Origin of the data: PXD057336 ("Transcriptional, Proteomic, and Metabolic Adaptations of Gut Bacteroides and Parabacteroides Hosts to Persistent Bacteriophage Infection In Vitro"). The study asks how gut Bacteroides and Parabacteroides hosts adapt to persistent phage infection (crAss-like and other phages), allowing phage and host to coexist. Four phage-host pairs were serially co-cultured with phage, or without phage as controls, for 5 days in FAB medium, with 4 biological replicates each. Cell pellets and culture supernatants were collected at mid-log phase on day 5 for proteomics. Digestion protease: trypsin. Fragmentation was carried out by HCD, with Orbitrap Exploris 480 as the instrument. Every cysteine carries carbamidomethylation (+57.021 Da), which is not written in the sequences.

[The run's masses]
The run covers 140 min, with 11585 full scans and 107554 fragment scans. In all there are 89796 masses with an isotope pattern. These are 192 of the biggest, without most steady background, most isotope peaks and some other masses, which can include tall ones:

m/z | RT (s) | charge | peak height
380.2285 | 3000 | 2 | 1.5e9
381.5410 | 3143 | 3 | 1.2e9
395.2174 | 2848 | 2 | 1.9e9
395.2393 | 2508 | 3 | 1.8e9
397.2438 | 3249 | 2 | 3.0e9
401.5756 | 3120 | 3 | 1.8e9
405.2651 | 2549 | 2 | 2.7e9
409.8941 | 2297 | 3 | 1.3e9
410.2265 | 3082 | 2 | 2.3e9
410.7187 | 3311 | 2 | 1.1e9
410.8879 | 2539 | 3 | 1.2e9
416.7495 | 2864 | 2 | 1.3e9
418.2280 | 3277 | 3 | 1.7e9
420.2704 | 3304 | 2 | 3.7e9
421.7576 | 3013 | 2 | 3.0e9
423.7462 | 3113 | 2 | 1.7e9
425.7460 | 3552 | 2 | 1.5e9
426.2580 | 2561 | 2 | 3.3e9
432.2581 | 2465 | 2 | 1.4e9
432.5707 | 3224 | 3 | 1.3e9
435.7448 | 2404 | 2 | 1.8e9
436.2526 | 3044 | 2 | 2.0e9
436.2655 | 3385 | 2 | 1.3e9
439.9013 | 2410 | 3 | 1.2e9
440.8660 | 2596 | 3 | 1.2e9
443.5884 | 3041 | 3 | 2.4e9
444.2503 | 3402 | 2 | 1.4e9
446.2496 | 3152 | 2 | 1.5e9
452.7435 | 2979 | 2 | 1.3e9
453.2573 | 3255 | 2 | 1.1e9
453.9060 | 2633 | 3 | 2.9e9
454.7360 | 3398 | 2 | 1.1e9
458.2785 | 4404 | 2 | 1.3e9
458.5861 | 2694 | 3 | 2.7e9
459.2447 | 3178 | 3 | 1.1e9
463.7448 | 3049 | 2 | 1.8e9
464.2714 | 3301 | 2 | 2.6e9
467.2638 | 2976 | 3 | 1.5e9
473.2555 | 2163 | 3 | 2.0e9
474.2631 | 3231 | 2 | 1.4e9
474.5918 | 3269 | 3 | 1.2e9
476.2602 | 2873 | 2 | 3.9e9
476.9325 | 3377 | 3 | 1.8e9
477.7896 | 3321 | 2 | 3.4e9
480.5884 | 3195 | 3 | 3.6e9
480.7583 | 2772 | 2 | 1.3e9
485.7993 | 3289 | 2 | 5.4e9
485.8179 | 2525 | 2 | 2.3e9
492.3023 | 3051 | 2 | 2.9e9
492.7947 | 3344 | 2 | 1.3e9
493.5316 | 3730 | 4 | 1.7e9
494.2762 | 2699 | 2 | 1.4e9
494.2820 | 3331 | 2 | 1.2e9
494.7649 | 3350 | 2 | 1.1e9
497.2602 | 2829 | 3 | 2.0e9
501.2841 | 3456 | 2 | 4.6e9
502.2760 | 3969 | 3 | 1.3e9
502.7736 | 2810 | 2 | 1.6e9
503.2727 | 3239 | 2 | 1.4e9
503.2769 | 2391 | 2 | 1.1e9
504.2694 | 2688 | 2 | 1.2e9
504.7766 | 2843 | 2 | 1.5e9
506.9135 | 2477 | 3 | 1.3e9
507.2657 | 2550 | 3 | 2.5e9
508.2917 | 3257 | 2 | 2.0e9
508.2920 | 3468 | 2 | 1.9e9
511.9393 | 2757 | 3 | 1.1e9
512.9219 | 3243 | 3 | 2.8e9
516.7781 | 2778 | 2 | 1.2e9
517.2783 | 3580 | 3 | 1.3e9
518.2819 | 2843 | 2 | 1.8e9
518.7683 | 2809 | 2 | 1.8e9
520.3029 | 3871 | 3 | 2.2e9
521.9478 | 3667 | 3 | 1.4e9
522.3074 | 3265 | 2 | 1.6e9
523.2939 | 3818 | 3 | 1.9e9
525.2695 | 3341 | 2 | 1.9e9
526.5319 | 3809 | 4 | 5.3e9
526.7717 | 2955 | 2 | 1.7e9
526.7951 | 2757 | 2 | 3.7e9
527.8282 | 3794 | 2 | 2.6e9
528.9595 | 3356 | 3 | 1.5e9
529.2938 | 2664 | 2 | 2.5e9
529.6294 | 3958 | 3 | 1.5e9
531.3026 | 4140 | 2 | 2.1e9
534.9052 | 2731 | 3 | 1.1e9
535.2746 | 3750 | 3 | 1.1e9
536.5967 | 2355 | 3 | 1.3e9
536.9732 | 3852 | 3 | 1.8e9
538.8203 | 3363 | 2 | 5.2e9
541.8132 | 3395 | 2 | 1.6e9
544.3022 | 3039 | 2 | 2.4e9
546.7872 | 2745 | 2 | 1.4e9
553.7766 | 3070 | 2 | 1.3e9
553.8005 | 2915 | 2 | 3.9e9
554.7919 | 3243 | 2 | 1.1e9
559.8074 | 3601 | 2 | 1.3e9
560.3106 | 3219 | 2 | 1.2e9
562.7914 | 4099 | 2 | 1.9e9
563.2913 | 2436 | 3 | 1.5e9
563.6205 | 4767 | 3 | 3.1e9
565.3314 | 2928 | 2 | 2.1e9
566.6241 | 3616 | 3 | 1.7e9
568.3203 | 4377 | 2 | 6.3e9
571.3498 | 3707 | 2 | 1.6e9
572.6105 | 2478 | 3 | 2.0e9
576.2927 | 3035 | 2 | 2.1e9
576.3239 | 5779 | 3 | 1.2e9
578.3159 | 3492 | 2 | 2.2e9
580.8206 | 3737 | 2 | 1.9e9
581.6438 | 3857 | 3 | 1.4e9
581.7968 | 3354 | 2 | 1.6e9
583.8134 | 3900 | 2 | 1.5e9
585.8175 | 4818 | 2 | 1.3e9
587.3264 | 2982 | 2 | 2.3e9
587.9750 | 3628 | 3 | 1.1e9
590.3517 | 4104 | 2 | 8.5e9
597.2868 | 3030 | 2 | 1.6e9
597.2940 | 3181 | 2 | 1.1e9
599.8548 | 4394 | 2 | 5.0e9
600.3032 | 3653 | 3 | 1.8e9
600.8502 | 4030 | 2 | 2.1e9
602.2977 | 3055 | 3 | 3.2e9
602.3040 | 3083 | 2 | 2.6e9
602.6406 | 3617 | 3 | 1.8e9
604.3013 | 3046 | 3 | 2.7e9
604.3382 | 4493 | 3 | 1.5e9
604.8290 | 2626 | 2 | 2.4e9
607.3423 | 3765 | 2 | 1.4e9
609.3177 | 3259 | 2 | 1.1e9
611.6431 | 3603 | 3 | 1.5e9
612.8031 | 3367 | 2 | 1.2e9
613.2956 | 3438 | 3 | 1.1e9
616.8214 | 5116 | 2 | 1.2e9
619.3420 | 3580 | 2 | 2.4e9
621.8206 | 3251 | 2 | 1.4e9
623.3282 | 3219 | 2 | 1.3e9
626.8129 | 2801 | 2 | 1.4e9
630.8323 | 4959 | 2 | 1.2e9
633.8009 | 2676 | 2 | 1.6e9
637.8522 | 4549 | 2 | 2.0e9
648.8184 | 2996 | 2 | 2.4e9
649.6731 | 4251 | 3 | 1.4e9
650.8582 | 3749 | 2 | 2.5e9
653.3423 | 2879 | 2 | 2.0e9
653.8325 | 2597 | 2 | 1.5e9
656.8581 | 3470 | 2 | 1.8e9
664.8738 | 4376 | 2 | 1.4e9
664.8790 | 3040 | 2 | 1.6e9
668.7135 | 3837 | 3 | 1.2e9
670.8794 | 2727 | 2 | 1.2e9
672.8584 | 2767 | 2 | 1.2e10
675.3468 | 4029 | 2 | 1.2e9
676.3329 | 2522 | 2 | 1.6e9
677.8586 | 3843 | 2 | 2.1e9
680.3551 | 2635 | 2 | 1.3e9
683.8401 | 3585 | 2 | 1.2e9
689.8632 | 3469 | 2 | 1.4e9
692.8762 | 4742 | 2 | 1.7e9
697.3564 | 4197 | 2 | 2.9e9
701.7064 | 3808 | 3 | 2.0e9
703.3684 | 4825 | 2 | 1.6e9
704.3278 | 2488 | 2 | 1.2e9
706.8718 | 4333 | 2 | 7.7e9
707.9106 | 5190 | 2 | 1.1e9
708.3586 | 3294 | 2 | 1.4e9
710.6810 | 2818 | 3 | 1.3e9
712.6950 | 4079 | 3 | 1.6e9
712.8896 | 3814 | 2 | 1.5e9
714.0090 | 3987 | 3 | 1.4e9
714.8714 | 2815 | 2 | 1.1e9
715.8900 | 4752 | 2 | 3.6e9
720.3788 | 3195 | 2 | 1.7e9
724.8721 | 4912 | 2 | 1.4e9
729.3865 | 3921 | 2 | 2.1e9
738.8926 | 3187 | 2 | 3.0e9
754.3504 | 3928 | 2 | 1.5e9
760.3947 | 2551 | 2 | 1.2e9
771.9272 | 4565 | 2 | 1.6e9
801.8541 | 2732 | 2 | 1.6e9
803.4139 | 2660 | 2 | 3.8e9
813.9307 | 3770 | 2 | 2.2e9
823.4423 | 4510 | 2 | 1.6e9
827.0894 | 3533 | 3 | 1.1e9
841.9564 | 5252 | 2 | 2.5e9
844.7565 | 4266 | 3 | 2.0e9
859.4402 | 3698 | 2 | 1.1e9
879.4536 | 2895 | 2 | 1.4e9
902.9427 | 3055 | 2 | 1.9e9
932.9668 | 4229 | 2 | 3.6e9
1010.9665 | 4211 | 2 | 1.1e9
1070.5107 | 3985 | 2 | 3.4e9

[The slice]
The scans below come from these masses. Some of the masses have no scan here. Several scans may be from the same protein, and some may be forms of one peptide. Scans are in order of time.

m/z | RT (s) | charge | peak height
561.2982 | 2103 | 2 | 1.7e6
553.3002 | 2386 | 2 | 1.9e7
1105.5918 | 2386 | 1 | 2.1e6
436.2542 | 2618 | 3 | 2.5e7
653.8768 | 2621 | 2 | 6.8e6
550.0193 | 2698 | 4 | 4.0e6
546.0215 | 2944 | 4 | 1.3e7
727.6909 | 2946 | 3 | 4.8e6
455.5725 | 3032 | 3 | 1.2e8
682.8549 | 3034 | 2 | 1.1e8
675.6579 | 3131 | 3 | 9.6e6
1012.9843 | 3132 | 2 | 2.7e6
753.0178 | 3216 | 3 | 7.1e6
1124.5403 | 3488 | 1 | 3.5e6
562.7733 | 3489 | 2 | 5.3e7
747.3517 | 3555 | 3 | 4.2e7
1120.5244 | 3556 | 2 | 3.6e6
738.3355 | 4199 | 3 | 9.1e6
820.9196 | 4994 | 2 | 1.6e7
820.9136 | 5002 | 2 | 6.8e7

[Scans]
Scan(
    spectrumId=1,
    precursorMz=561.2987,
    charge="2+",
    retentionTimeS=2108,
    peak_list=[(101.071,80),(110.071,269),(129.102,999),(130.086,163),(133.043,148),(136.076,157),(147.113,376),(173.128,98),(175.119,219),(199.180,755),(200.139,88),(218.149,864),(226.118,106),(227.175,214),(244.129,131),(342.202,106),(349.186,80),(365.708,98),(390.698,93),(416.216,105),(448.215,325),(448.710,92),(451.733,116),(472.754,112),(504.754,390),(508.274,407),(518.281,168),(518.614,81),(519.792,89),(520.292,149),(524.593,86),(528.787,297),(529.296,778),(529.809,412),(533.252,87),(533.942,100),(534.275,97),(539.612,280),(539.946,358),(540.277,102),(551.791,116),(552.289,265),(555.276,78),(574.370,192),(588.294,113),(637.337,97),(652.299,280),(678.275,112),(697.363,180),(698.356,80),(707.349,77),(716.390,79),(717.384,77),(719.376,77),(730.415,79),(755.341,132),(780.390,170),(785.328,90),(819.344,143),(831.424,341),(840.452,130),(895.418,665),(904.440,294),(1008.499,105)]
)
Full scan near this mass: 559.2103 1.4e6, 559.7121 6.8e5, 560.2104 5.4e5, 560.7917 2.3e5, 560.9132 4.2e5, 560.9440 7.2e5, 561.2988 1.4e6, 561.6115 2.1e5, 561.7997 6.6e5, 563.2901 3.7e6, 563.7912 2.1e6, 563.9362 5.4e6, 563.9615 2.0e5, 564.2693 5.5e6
Candidate sequences: {"LLDKTM[Oxidation]ADAK": "99%"}
Explained peaks: y1-H2O at 129.102 | y1-NH3 at 130.086 | y1 at 147.113 | a2 at 199.180 | y2-H2O at 200.139 | y2 at 218.149 | b2 at 227.175 | b3 at 342.202 | y7++ at 390.698 | y8-CH4SO++ at 416.216 | y8++ at 448.215 | y9-CH4SO++ at 472.754 | y9++ at 504.754 | prec-CH4SO++ at 529.296 | prec-H2O++ at 552.289 | y6-CH4SO at 588.294 | y6 at 652.299 | y7-CH4SO at 716.390 | y7 at 780.390 | y8-CH4SO at 831.424 | y8 at 895.418 | b8 at 904.440 | y9 at 1008.499

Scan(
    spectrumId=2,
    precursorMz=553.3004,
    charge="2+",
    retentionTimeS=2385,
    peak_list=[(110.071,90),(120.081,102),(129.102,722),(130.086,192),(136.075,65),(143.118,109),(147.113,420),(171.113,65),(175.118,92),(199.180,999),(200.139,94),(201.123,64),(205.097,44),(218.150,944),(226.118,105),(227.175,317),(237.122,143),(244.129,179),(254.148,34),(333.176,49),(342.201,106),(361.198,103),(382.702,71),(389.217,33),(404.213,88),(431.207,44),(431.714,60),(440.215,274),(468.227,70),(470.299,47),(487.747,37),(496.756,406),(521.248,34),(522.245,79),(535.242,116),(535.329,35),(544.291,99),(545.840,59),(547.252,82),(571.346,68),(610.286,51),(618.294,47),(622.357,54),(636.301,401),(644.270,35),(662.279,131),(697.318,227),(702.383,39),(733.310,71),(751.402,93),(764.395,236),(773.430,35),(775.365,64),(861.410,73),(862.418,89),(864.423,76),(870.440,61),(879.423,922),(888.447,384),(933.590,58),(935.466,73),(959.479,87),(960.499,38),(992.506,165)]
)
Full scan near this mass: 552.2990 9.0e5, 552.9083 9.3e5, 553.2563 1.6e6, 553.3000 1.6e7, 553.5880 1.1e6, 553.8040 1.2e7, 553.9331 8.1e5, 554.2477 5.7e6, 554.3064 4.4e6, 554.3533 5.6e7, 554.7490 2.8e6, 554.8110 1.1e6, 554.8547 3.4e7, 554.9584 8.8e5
Against scan 1, the neutral mass is about 16.00 Da lighter. Recurring here: that scan's b2, b3, y1 and y2. Moved by the same mass, divided by the ion's charge: that scan's b8 to 888.447, y6 to 636.301, y7 to 764.395, y7++ to 382.702, y8 to 879.423.
Candidate sequences: {"LLDKTMADAK": "99%"}
Explained peaks: y1-H2O at 129.102 | y1-NH3 at 130.086 | y1 at 147.113 | a2 at 199.180 | y2-H2O at 200.139 | y2-NH3 at 201.123 | y2 at 218.150 | b2 at 227.175 | DK internal at 244.129 | y3 at 333.176 | b3 at 342.201 | y7++ at 382.702 | y4 at 404.213 | y8-H2O++ at 431.207 | y8++ at 440.215 | b4 at 470.299 | y9-H2O++ at 487.747 | y9++ at 496.756 | prec-H2O++ at 544.291 | b5 at 571.346 | y6-H2O at 618.294 | y6 at 636.301 | b6 at 702.383 | y7 at 764.395 | y8-H2O at 861.410 | b8-H2O at 870.440 | y8 at 879.423 | b8 at 888.447 | b9 at 959.479 | y9 at 992.506

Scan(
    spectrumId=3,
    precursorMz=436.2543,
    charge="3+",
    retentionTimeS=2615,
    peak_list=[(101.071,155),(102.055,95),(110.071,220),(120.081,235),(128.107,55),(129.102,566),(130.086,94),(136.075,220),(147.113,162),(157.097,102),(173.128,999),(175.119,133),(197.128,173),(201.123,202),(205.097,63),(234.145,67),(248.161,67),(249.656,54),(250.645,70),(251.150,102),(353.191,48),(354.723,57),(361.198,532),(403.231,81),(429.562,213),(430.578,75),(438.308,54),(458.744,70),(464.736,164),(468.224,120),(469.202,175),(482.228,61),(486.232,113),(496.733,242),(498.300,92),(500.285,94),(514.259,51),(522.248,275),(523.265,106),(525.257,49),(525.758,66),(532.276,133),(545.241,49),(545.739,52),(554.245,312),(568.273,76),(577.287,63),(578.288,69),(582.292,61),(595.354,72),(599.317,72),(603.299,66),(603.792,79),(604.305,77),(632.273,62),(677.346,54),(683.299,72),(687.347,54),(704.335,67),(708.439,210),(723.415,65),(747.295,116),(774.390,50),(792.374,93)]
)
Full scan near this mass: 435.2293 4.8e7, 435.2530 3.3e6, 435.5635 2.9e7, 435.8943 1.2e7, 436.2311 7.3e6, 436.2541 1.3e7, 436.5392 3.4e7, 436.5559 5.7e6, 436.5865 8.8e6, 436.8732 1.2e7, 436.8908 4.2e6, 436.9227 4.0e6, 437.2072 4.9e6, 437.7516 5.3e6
Candidate sequences: {"KENNLPIHITK": "99%"}
Explained peaks: imm(E) at 102.055 | imm(H) at 110.071 | y1-H2O at 129.102 | y1-NH3 at 130.086 | y1 at 147.113 | y2 at 248.161 | y4++ at 249.656 | y6++ at 354.723 | prec-NH3+++ at 430.578 | b4-H2O at 468.224 | b4-NH3 at 469.202 | b4 at 486.232 | y4 at 498.300 | b5-NH3 at 582.292 | b5 at 599.317 | y6 at 708.439

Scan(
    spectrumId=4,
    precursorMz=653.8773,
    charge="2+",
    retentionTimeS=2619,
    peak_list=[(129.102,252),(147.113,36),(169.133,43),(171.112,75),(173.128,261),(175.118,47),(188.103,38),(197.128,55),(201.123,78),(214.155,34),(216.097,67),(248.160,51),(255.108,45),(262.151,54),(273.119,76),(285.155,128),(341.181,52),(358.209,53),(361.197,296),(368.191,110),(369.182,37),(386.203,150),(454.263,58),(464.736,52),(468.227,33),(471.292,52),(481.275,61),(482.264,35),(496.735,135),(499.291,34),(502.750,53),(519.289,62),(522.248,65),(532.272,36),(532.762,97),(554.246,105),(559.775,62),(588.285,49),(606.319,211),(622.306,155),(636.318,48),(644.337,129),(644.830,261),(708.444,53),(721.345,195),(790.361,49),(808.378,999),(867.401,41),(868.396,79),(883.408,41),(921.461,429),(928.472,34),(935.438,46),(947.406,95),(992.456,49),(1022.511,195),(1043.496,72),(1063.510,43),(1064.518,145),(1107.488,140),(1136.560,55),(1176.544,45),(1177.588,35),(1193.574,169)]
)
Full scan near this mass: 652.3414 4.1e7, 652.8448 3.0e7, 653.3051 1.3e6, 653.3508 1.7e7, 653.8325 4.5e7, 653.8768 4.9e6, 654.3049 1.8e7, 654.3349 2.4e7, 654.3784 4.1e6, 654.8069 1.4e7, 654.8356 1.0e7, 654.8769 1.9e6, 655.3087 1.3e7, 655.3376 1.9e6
The same neutral mass as scan 3, in a different charge state and at about the same time. The peaks in common include scan 3's y1, y2 and y6.
Candidate sequences: {"KENNLPIHITK": "90%"}
Explained peaks: y1-H2O at 129.102 | y1 at 147.113 | y2 at 248.160 | b4-H2O at 468.227 | y4-NH3 at 481.275 | y6 at 708.444
Further peaks fit a co-eluting peptide: IGNTLSDSGTVSR, 2+, precursor 653.83. Ions: b2 at 171.112 | y1 at 175.118 | y2 at 262.151 | b3 at 285.155 | b4 at 386.203 | b5 at 499.291 | y5 at 519.289 | y6 at 606.319 | y7 at 721.345 | y8 at 808.378 | y9 at 921.461 | y10 at 1022.511 | y11 at 1136.560 | y12 at 1193.574

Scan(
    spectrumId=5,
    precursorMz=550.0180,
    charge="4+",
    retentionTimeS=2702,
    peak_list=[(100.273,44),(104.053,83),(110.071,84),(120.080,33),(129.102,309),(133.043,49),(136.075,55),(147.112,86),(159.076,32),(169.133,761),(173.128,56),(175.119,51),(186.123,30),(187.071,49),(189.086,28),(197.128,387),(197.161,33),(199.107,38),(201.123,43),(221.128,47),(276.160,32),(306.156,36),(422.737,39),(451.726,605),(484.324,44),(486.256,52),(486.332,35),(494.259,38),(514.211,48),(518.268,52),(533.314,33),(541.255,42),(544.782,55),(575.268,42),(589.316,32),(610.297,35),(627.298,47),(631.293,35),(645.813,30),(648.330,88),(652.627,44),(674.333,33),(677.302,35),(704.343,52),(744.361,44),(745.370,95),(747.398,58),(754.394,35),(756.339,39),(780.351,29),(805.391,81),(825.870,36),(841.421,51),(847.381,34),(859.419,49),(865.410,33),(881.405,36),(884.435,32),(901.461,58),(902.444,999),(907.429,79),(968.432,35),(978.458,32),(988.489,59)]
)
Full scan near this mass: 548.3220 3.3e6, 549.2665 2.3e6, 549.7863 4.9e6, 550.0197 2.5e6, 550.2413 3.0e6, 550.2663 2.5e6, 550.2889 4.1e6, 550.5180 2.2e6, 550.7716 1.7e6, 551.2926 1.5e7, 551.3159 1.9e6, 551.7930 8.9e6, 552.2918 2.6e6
Candidate sequences: {"KLPAHPEAPM[Oxidation]MACVDTEKR": "85%", "KLPAHPEAPMM[Oxidation]ACVDTEKR": "10%"}
The doubt is over which residue is modified.
Explained peaks (best match): imm(M) at 104.053 | imm(H) at 110.071 | imm(C(cam)) at 133.043 | y1 at 175.119 | b4-NH3++ at 197.128 | PAH internal at 306.156 | b8++ at 422.737 | b10++ at 544.782 | b11++ at 610.297 | b12++ at 645.813 | y5 at 648.330 | y17+++ at 652.627 | y11++ at 677.302 | y6 at 747.398 | y14++ at 825.870 | y7 at 907.429 | y8 at 978.458

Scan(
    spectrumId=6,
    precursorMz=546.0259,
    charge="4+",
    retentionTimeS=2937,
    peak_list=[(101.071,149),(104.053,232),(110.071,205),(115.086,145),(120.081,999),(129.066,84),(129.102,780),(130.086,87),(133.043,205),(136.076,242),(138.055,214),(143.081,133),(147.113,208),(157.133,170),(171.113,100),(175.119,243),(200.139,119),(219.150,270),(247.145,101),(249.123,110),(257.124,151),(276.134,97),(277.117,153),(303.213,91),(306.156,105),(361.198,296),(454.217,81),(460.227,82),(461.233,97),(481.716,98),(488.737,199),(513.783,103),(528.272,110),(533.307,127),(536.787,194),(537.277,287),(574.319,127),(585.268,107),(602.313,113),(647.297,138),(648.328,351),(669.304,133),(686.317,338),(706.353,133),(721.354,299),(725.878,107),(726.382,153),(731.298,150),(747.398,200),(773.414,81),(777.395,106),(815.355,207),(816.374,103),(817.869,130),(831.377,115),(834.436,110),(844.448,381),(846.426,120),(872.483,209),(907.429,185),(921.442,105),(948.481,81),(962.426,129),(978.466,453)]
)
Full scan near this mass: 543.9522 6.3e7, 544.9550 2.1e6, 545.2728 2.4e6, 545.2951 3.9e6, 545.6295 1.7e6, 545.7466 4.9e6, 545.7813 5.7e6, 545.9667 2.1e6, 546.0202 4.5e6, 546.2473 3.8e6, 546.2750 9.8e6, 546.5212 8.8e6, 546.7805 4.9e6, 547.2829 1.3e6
Relative to scan 5, the neutral mass is about 15.97 Da lighter. The peaks in common include that scan's y1, y5, y6, y7 and y8. Moved by the same mass, divided by the ion's charge: scan 5's b10++ to 536.787, y11++ to 669.304, y14++ to 817.869, y17+++ to 647.297.
Candidate sequences: {"KLPAHPEAPMMACVDTEKR": "90%"}
Explained peaks: imm(M) at 104.053 | imm(H) at 110.071 | imm(C(cam)) at 133.043 | y1 at 175.119 | y2 at 303.213 | PAH internal at 306.156 | y7++ at 454.217 | b10-NH3++ at 528.272 | y4 at 533.307 | b10++ at 536.787 | y17+++ at 647.297 | y5 at 648.328 | y11++ at 669.304 | y6 at 747.398 | b15-NH3++ at 816.374 | y14++ at 817.869 | y7 at 907.429 | y8 at 978.466
Further peaks fit a co-eluting peptide: GAFETYQM[Oxidation]K, 2+, precursor 545.75. Ions: b2 at 129.066 | y1 at 147.113 | b3 at 276.134 | y4 at 585.268 | y5 at 686.317 | y6 at 815.355 | y7 at 962.426

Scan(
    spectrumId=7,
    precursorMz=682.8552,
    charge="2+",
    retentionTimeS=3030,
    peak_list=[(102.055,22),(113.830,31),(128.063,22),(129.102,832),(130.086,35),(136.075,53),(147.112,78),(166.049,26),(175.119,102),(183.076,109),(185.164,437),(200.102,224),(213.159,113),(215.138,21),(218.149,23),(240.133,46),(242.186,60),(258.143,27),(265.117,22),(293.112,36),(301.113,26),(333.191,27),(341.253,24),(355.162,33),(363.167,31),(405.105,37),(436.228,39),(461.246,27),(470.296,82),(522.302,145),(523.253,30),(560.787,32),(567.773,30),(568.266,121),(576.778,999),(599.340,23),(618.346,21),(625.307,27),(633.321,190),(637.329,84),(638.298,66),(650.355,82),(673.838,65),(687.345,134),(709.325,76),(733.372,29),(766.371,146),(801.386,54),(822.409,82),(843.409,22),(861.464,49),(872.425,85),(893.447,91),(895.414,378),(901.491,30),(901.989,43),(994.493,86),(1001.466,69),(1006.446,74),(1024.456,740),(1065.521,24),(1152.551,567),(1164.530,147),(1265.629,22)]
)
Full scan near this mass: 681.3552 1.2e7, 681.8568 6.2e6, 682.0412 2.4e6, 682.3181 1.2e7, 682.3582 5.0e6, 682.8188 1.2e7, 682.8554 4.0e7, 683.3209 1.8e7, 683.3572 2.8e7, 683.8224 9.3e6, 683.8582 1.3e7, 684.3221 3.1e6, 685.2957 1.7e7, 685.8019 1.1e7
Candidate sequences: {"VIKEEEDSFLR": "99%"}
Explained peaks: imm(E) at 102.055 | y1 at 175.119 | a2 at 185.164 | b2 at 213.159 | KE-H2O internal at 240.133 | IK internal at 242.186 | KE internal at 258.143 | b3 at 341.253 | b4 at 470.296 | y4 at 522.302 | y9-H2O++ at 567.773 | y9-NH3++ at 568.266 | y9++ at 576.778 | b5 at 599.340 | y10++ at 633.321 | y5 at 637.329 | y6 at 766.371 | b7 at 843.409 | y7 at 895.414 | y8-H2O at 1006.446 | y8 at 1024.456 | y9 at 1152.551 | y10 at 1265.629
Further peaks fit a co-eluting peptide: AQYEANPEQWK, 2+, precursor 682.32. Ions: y1 at 147.112 | b2 at 200.102 | y2 at 333.191 | b3 at 363.167 | y5 at 687.345 | y6 at 801.386 | y7 at 872.425 | y8 at 1001.466 | y9 at 1164.530

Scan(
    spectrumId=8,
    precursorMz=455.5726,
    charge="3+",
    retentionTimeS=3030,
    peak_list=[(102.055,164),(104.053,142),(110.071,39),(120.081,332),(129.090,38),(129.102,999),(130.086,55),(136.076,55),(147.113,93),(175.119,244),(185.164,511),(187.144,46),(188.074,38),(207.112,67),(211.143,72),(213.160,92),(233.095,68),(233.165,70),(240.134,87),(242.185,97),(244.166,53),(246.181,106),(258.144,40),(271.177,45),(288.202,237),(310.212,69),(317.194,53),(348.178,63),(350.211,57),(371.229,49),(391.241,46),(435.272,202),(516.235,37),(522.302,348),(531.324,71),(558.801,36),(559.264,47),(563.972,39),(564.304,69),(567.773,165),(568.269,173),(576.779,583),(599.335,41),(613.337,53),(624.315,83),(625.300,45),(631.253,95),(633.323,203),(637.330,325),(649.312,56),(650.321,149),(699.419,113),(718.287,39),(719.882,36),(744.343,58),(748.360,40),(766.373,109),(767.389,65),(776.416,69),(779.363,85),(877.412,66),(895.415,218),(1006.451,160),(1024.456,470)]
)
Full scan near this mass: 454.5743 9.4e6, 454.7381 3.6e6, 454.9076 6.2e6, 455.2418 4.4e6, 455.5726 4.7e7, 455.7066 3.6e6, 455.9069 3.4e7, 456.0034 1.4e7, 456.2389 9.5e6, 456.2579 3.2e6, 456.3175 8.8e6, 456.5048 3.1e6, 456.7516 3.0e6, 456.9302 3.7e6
The same neutral mass as scan 7, at another charge and at about the same time. The peaks in common include that scan's y1, y4, y5, y6, y7, y8, y9++ and y10++.
Candidate sequences: {"VIKEEEDSFLR": "99%"}
Explained peaks: imm(E) at 102.055 | imm(F) at 120.081 | y1 at 175.119 | a2 at 185.164 | b2 at 213.160 | KE-H2O internal at 240.134 | IK internal at 242.185 | KE internal at 258.144 | y2-NH3 at 271.177 | y2 at 288.202 | IKE internal at 371.229 | y3 at 435.272 | y4 at 522.302 | y9-H2O++ at 567.773 | y9-NH3++ at 568.269 | y9++ at 576.779 | b5 at 599.335 | y10-H2O++ at 624.315 | y10++ at 633.323 | y5 at 637.330 | y6-H2O at 748.360 | y6 at 766.373 | y7-H2O at 877.412 | y7 at 895.415 | y8-H2O at 1006.451 | y8 at 1024.456

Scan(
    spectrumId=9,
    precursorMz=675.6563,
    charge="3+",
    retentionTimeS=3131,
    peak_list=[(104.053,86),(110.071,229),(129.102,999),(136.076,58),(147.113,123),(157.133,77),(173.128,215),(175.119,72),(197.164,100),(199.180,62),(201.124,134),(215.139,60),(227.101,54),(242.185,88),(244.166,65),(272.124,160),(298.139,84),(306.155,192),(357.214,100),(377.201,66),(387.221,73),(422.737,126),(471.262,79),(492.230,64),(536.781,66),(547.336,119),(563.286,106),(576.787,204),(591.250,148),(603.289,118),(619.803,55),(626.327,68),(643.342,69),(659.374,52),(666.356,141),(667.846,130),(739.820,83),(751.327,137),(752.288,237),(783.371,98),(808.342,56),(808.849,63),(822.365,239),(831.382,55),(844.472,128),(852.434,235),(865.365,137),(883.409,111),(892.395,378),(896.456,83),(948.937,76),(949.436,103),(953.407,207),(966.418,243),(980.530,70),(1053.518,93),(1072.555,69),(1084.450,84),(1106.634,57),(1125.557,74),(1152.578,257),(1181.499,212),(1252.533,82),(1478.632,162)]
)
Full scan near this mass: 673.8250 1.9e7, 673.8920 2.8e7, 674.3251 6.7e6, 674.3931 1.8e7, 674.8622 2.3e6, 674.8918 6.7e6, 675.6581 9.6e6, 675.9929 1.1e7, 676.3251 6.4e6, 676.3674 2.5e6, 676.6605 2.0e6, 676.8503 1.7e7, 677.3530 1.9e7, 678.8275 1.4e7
Relative to scan 6, the neutral mass is about 156.13 Da lighter. Recurring here: scan 6's b10++. Shifted by that mass, divided by the ion's charge: that scan's y11++ to 591.250 (y10++ here), y14++ to 739.820 (y13++ here).
Candidate sequences: {"KLPAHPEAPMMACVDTEK": "99%"}
Explained peaks: imm(M) at 104.053 | imm(H) at 110.071 | y1-H2O at 129.102 | y1 at 147.113 | b2 at 242.185 | PEA internal at 298.139 | PAH internal at 306.155 | y3 at 377.201 | b7++ at 387.221 | b8++ at 422.737 | b9++ at 471.262 | y4 at 492.230 | b10++ at 536.781 | b5 at 547.336 | y10++ at 591.250 | PAHPEA internal at 603.289 | y13++ at 739.820 | y6 at 751.327 | y14++ at 808.342 | y14++ 13C at 808.849 | y7 at 822.365 | b8 at 844.472 | y16++ at 892.395 | y17++ at 948.937 | y17++ 13C at 949.436 | y8 at 953.407 | b10 at 1072.555 | y9 at 1084.450 | y10 at 1181.499 | y11 at 1252.533 | y13 at 1478.632

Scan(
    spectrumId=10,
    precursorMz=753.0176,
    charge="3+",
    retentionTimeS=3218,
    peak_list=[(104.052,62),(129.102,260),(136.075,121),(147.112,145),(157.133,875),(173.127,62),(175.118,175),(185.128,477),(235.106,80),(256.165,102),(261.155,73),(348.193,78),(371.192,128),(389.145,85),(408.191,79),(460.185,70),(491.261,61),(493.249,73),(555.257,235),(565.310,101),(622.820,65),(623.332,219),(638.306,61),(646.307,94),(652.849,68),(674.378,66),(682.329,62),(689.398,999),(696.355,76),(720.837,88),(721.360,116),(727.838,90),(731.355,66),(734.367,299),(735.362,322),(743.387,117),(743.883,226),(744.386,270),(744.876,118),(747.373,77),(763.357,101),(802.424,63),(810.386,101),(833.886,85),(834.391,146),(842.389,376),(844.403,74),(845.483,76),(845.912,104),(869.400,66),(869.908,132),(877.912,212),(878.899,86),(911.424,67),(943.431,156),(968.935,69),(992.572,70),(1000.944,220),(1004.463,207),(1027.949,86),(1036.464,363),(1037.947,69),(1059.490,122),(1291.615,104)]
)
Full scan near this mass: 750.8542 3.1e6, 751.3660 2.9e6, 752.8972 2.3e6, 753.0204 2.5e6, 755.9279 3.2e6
Candidate sequences: {"AIADMAGTAYGKDNQQDIAM[Oxidation]R at M+1": "90%"}
Explained peaks: imm(M) at 104.052 | imm(Y) at 136.075 | a2 at 157.133 | y1 at 175.118 | b2 at 185.128 | AY internal at 235.106 | b3 at 256.165 | b4 at 371.192 | b6-H2O at 555.257 | y11++ at 646.307 | y12++ at 727.838 | y6-H2O at 731.355 | y13++ at 763.357 | y15-NH3++ at 833.886 | y15-NH3++ 13C at 834.391 | y15++ at 842.389 | y16-CH4SO++ at 845.912 | y16-NH3++ at 869.400 | y16-NH3++ 13C at 869.908 | y16++ at 877.912 | y17++ at 943.431 | y18++ at 1000.944 | y19-CH4SO++ at 1004.463 | y19-NH3++ at 1027.949 | y19++ at 1036.464 | y11 at 1291.615

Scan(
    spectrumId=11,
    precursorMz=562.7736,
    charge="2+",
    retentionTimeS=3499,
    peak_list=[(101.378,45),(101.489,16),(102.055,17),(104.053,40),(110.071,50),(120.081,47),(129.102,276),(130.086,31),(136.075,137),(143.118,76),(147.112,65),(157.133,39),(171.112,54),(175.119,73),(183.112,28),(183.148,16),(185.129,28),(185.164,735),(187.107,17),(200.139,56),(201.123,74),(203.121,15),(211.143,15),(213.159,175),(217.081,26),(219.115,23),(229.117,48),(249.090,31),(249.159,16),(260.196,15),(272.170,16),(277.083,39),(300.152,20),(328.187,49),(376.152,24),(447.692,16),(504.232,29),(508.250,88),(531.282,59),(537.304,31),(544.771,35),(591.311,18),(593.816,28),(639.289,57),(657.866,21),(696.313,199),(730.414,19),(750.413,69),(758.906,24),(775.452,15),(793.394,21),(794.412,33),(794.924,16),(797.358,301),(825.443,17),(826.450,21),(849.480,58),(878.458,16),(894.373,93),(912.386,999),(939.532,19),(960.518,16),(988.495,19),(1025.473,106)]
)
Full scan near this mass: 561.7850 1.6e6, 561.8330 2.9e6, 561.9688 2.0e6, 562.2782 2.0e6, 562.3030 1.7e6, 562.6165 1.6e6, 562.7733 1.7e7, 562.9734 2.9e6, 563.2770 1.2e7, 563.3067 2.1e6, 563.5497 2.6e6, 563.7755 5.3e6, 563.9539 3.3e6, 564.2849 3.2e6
Candidate sequences: {"VIDTGMGFER": "99%"}
Explained peaks: imm(E) at 102.055 | imm(M) at 104.053 | imm(F) at 120.081 | y1 at 175.119 | a2 at 185.164 | ID-CO internal at 201.123 | b2 at 213.159 | DT internal at 217.081 | ID internal at 229.117 | b3 at 328.187 | y8-H2O++ at 447.692 | y9-H2O++ at 504.232 | y4 at 508.250 | y5 at 639.289 | y6 at 696.313 | y7 at 797.358 | y8-H2O at 894.373 | y8 at 912.386 | y9 at 1025.473

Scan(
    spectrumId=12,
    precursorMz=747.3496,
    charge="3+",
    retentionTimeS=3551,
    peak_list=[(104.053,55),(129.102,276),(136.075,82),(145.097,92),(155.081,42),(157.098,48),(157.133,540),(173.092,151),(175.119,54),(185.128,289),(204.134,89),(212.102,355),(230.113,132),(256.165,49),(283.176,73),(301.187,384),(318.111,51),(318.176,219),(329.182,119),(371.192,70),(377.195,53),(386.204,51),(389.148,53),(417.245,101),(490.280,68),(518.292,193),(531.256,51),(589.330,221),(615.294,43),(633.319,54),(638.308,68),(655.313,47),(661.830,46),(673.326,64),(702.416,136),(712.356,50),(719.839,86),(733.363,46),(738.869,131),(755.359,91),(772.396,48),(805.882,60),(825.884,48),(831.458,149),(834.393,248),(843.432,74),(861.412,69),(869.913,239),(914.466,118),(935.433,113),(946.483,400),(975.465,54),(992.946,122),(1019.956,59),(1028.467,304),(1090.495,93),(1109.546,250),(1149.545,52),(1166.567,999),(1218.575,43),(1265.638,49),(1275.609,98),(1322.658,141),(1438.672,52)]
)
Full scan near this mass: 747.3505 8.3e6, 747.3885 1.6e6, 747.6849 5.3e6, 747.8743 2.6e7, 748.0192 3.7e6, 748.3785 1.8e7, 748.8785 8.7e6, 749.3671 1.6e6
Candidate sequences: {"AIADMAGTAYGKDNQQDIAMR": "99%"}
Explained peaks: imm(M) at 104.053 | imm(Y) at 136.075 | a2 at 157.133 | y1 at 175.119 | b2 at 185.128 | b3 at 256.165 | ADM internal at 318.111 | b4 at 371.192 | y3 at 377.195 | ADMA internal at 389.148 | y4 at 490.280 | y11++ at 638.308 | y12++ at 719.839 | y6 at 733.363 | y13++ at 755.359 | y14++ at 805.882 | y15-NH3++ at 825.884 | y15++ at 834.393 | y16++ at 869.913 | y17++ at 935.433 | y8 at 975.465 | y18++ at 992.946 | y19-NH3++ at 1019.956 | y19++ at 1028.467 | y9 at 1090.495 | y11 at 1275.609 | y12 at 1438.672
Further peaks fit a co-eluting peptide: ATGVGYDELATVNGK, 2+, precursor 747.87. Ions: b2 at 173.092 | y2 at 204.134 | b3 at 230.113 | y3 at 318.176 | b4 at 329.182 | b5 at 386.204 | y4 at 417.245 | y5 at 518.292 | y6 at 589.330 | y7 at 702.416 | y8 at 831.458 | y9 at 946.483 | y10 at 1109.546 | y11 at 1166.567 | y12 at 1265.638 | y13 at 1322.658

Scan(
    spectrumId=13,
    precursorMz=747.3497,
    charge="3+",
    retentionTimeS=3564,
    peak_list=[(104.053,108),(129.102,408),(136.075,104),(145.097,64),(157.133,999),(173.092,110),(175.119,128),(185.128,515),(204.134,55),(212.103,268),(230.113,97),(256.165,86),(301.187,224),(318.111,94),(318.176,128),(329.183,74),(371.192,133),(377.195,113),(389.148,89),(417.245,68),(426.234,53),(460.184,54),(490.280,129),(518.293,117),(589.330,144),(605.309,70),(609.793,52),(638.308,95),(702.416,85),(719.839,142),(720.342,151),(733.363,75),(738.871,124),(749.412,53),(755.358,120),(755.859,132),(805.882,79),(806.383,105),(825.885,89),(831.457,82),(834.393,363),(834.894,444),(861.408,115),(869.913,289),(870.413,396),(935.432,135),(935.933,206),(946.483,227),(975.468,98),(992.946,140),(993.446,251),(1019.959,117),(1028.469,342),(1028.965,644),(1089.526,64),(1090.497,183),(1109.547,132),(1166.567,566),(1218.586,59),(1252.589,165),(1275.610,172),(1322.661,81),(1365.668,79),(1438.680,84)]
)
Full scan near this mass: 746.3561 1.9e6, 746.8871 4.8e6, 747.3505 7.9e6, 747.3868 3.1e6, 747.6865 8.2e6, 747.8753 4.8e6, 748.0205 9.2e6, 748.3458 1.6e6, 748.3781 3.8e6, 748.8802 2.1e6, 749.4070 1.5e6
The same precursor as scan 12 and at about the same time. Shared peaks include scan 12's y12++, y13++, y14++, y15++, y16++, y17++, y18++ and y19++.
Candidate sequences: {"AIADMAGTAYGKDNQQDIAMR": "99%"}
Explained peaks: imm(M) at 104.053 | imm(Y) at 136.075 | a2 at 157.133 | y1 at 175.119 | b2 at 185.128 | b3 at 256.165 | ADM internal at 318.111 | b4 at 371.192 | y3 at 377.195 | ADMA internal at 389.148 | y4 at 490.280 | y5 at 605.309 | y10++ at 609.793 | y11++ at 638.308 | y12++ at 719.839 | y12++ 13C at 720.342 | y6 at 733.363 | y13++ at 755.358 | y13++ 13C at 755.859 | y14++ at 805.882 | y14++ 13C at 806.383 | y15-NH3++ at 825.885 | y15++ at 834.393 | y15++ 13C at 834.894 | y16++ at 869.913 | y16++ 13C at 870.413 | y17++ at 935.432 | y17++ 13C at 935.933 | y8 at 975.468 | y18++ at 992.946 | y18++ 13C at 993.446 | y19-NH3++ at 1019.959 | y19++ at 1028.469 | y19++ 13C at 1028.965 | y9 at 1090.497 | y10 at 1218.586 | y11 at 1275.610 | y12 at 1438.680
Further peaks fit a co-eluting peptide: ATGVGYDELATVNGK, 2+, precursor 747.87. Ions: b2 at 173.092 | y2 at 204.134 | b3 at 230.113 | y3 at 318.176 | b4 at 329.183 | y4 at 417.245 | y5 at 518.293 | y6 at 589.330 | y7 at 702.416 | y8 at 831.457 | y9 at 946.483 | y10 at 1109.547 | y11 at 1166.567 | y13 at 1322.661

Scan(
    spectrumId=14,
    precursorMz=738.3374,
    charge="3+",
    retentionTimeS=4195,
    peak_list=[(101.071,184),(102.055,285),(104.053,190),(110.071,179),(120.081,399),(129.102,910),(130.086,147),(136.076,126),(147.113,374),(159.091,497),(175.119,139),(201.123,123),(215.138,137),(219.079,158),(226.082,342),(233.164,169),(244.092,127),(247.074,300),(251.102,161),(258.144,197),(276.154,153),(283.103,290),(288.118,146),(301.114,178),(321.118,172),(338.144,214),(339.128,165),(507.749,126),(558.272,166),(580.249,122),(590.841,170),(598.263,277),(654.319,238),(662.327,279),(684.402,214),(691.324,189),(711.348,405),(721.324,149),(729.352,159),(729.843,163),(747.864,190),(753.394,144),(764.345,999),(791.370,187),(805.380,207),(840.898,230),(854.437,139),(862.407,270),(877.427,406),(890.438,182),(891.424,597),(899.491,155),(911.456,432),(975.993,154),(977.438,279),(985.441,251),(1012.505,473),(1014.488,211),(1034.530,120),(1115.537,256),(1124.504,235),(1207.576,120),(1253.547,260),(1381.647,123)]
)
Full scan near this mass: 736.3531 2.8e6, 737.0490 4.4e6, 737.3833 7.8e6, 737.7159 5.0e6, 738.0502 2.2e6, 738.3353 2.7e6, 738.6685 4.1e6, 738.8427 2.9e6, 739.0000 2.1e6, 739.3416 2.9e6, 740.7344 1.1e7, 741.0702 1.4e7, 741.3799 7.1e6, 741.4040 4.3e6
Candidate sequences: {"ENGMTADIKEFDAEMQQQK": "90%"}
Explained peaks: imm(Q) at 101.071 | a1 at 102.055 | imm(M) at 104.053 | imm(F) at 120.081 | y1-H2O at 129.102 | y1-NH3 at 130.086 | y1 at 147.113 | b2-H2O at 226.082 | b2 at 244.092 | y2-NH3 at 258.144 | b3-H2O at 283.103 | TAD internal at 288.118 | b3 at 301.114 | y5 at 662.327 | y11++ at 691.324 | y12++ at 747.864 | y6 at 791.370 | y13++ at 805.380 | y14++ at 840.898 | y7 at 862.407 | y15++ at 891.424 | y8 at 977.438 | y9 at 1124.504 | y10 at 1253.547 | y11 at 1381.647
Further peaks fit a co-eluting peptide: DMITHIPFDEEK, 2+, precursor 737.85. Ions: b2 at 247.074 | y2 at 276.154 | b5 at 598.263 | b6 at 711.348 | y6 at 764.345 | y7 at 877.427 | y8 at 1014.488 | y9 at 1115.537

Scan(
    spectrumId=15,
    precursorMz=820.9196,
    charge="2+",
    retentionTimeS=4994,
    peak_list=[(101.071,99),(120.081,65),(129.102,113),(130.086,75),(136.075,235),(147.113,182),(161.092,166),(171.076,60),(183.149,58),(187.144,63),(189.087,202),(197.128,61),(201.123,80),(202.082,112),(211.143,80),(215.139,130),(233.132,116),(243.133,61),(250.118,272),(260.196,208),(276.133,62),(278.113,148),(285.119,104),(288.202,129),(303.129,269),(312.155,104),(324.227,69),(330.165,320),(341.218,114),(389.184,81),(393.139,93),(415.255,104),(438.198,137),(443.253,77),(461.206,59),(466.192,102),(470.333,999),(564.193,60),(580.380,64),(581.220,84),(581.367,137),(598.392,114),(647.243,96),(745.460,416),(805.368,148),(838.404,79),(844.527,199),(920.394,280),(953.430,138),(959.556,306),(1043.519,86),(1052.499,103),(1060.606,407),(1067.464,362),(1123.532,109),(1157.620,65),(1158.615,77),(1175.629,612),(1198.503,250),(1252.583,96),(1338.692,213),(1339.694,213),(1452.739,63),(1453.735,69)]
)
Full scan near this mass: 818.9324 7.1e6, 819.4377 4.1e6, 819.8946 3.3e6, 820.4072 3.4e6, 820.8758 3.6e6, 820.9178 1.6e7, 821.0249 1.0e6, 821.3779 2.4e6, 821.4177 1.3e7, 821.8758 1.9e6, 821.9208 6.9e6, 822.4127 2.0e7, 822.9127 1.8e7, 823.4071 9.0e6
Candidate sequences: {"TSNYDTDVFQPILK": "80%", "TSNYDTDVFQPIIK": "10%"}
These differ only by I and L, which have the same mass.
Explained peaks (best match): imm(Q) at 101.071 | imm(F) at 120.081 | y1-H2O at 129.102 | y1-NH3 at 130.086 | imm(Y) at 136.075 | y1 at 147.113 | a2 at 161.092 | b2-H2O at 171.076 | PI-CO internal at 183.149 | b2 at 189.087 | SN internal at 202.082 | PI internal at 211.143 | NY-CO internal at 250.118 | y2 at 260.196 | FQ internal at 276.133 | NY internal at 278.113 | b3-H2O at 285.119 | b3 at 303.129 | PIL internal at 324.227 | NYD internal at 393.139 | a4 at 438.198 | b4 at 466.192 | y4 at 470.333 | b5-NH3 at 564.193 | b5 at 581.220 | y5-NH3 at 581.367 | y5 at 598.392 | y6 at 745.460 | y7 at 844.527 | y8 at 959.556 | y9 at 1060.606 | y10-H2O at 1157.620 | y10-H2O 13C at 1158.615 | y10 at 1175.629 | y11 at 1338.692 | y11 13C at 1339.694 | y12 at 1452.739 | y12 13C at 1453.735

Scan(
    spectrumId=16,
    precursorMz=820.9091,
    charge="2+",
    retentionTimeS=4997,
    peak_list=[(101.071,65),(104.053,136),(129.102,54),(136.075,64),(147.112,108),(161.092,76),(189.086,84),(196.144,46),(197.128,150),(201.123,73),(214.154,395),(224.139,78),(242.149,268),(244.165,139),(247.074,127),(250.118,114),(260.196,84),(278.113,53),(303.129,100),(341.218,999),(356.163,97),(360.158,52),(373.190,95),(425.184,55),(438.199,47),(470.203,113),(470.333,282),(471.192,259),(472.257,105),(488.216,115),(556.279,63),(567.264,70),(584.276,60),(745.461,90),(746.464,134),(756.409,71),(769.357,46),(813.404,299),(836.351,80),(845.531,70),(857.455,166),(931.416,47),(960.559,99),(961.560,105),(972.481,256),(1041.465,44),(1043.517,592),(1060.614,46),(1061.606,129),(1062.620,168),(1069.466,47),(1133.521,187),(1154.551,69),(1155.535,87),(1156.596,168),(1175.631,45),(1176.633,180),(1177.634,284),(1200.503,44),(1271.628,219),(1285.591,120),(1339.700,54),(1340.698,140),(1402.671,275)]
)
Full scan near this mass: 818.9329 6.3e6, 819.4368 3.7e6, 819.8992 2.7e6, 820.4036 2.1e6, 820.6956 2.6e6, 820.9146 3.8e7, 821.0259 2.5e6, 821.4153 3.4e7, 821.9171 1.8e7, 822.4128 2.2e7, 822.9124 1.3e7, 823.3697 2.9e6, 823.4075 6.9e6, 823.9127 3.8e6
Candidate sequences: {"TSNYDTDVFQPILK": "80%", "TSNYDTDVFQPIIK": "10%"}
These differ only by I and L, which have the same mass.
Explained peaks (best match): imm(Q) at 101.071 | y1-H2O at 129.102 | imm(Y) at 136.075 | y1 at 147.112 | a2 at 161.092 | b2 at 189.086 | y2 at 260.196 | b3 at 303.129 | y4 at 470.333 | y6 at 745.461 | y10 at 1175.631

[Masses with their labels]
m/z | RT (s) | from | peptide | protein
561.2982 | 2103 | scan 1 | LLDKTM[Oxidation]ADAK | alaS
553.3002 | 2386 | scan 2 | LLDKTMADAK | alaS
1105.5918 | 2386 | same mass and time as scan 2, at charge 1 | LLDKTMADAK | alaS
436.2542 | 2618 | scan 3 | KENNLPIHITK | alaS
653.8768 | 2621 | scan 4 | KENNLPIHITK | alaS
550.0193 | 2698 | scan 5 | KLPAHPEAPM[Oxidation]MACVDTEKR (site uncertain) | alaS
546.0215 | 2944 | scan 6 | KLPAHPEAPMMACVDTEKR | alaS
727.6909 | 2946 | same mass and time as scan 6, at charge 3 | KLPAHPEAPMMACVDTEKR | alaS
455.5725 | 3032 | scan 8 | VIKEEEDSFLR | alaS
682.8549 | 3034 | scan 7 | VIKEEEDSFLR | alaS
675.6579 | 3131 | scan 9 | KLPAHPEAPMMACVDTEK | alaS
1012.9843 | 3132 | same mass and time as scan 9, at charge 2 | KLPAHPEAPMMACVDTEK | alaS
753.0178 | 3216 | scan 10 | AIADMAGTAYGKDNQQDIAM[Oxidation]R at M+1 | alaS
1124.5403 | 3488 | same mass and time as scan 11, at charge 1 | VIDTGMGFER | alaS
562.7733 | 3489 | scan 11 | VIDTGMGFER | alaS
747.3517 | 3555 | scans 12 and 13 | AIADMAGTAYGKDNQQDIAMR | alaS
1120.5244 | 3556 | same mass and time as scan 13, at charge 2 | AIADMAGTAYGKDNQQDIAMR | alaS
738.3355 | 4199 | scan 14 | ENGMTADIKEFDAEMQQQK | alaS
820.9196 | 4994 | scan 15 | TSNYDTDVFQPILK (I or L uncertain) | alaS
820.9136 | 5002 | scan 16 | TSNYDTDVFQPILK (I or L uncertain) | alaS

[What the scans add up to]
- Scans 1, 2, 3, 4, 5, 6, 7, 8, 9, 10, 11, 12, 13, 14, 15 and 16: 9 peptides of Alanine--tRNA ligase (alaS, A0AAQ0LNU2, Bacteroides intestinalis). These scans cover residues 233-242, 251-285, 363-373, 381-390, 422-440 and 527-556 of its 872 residues.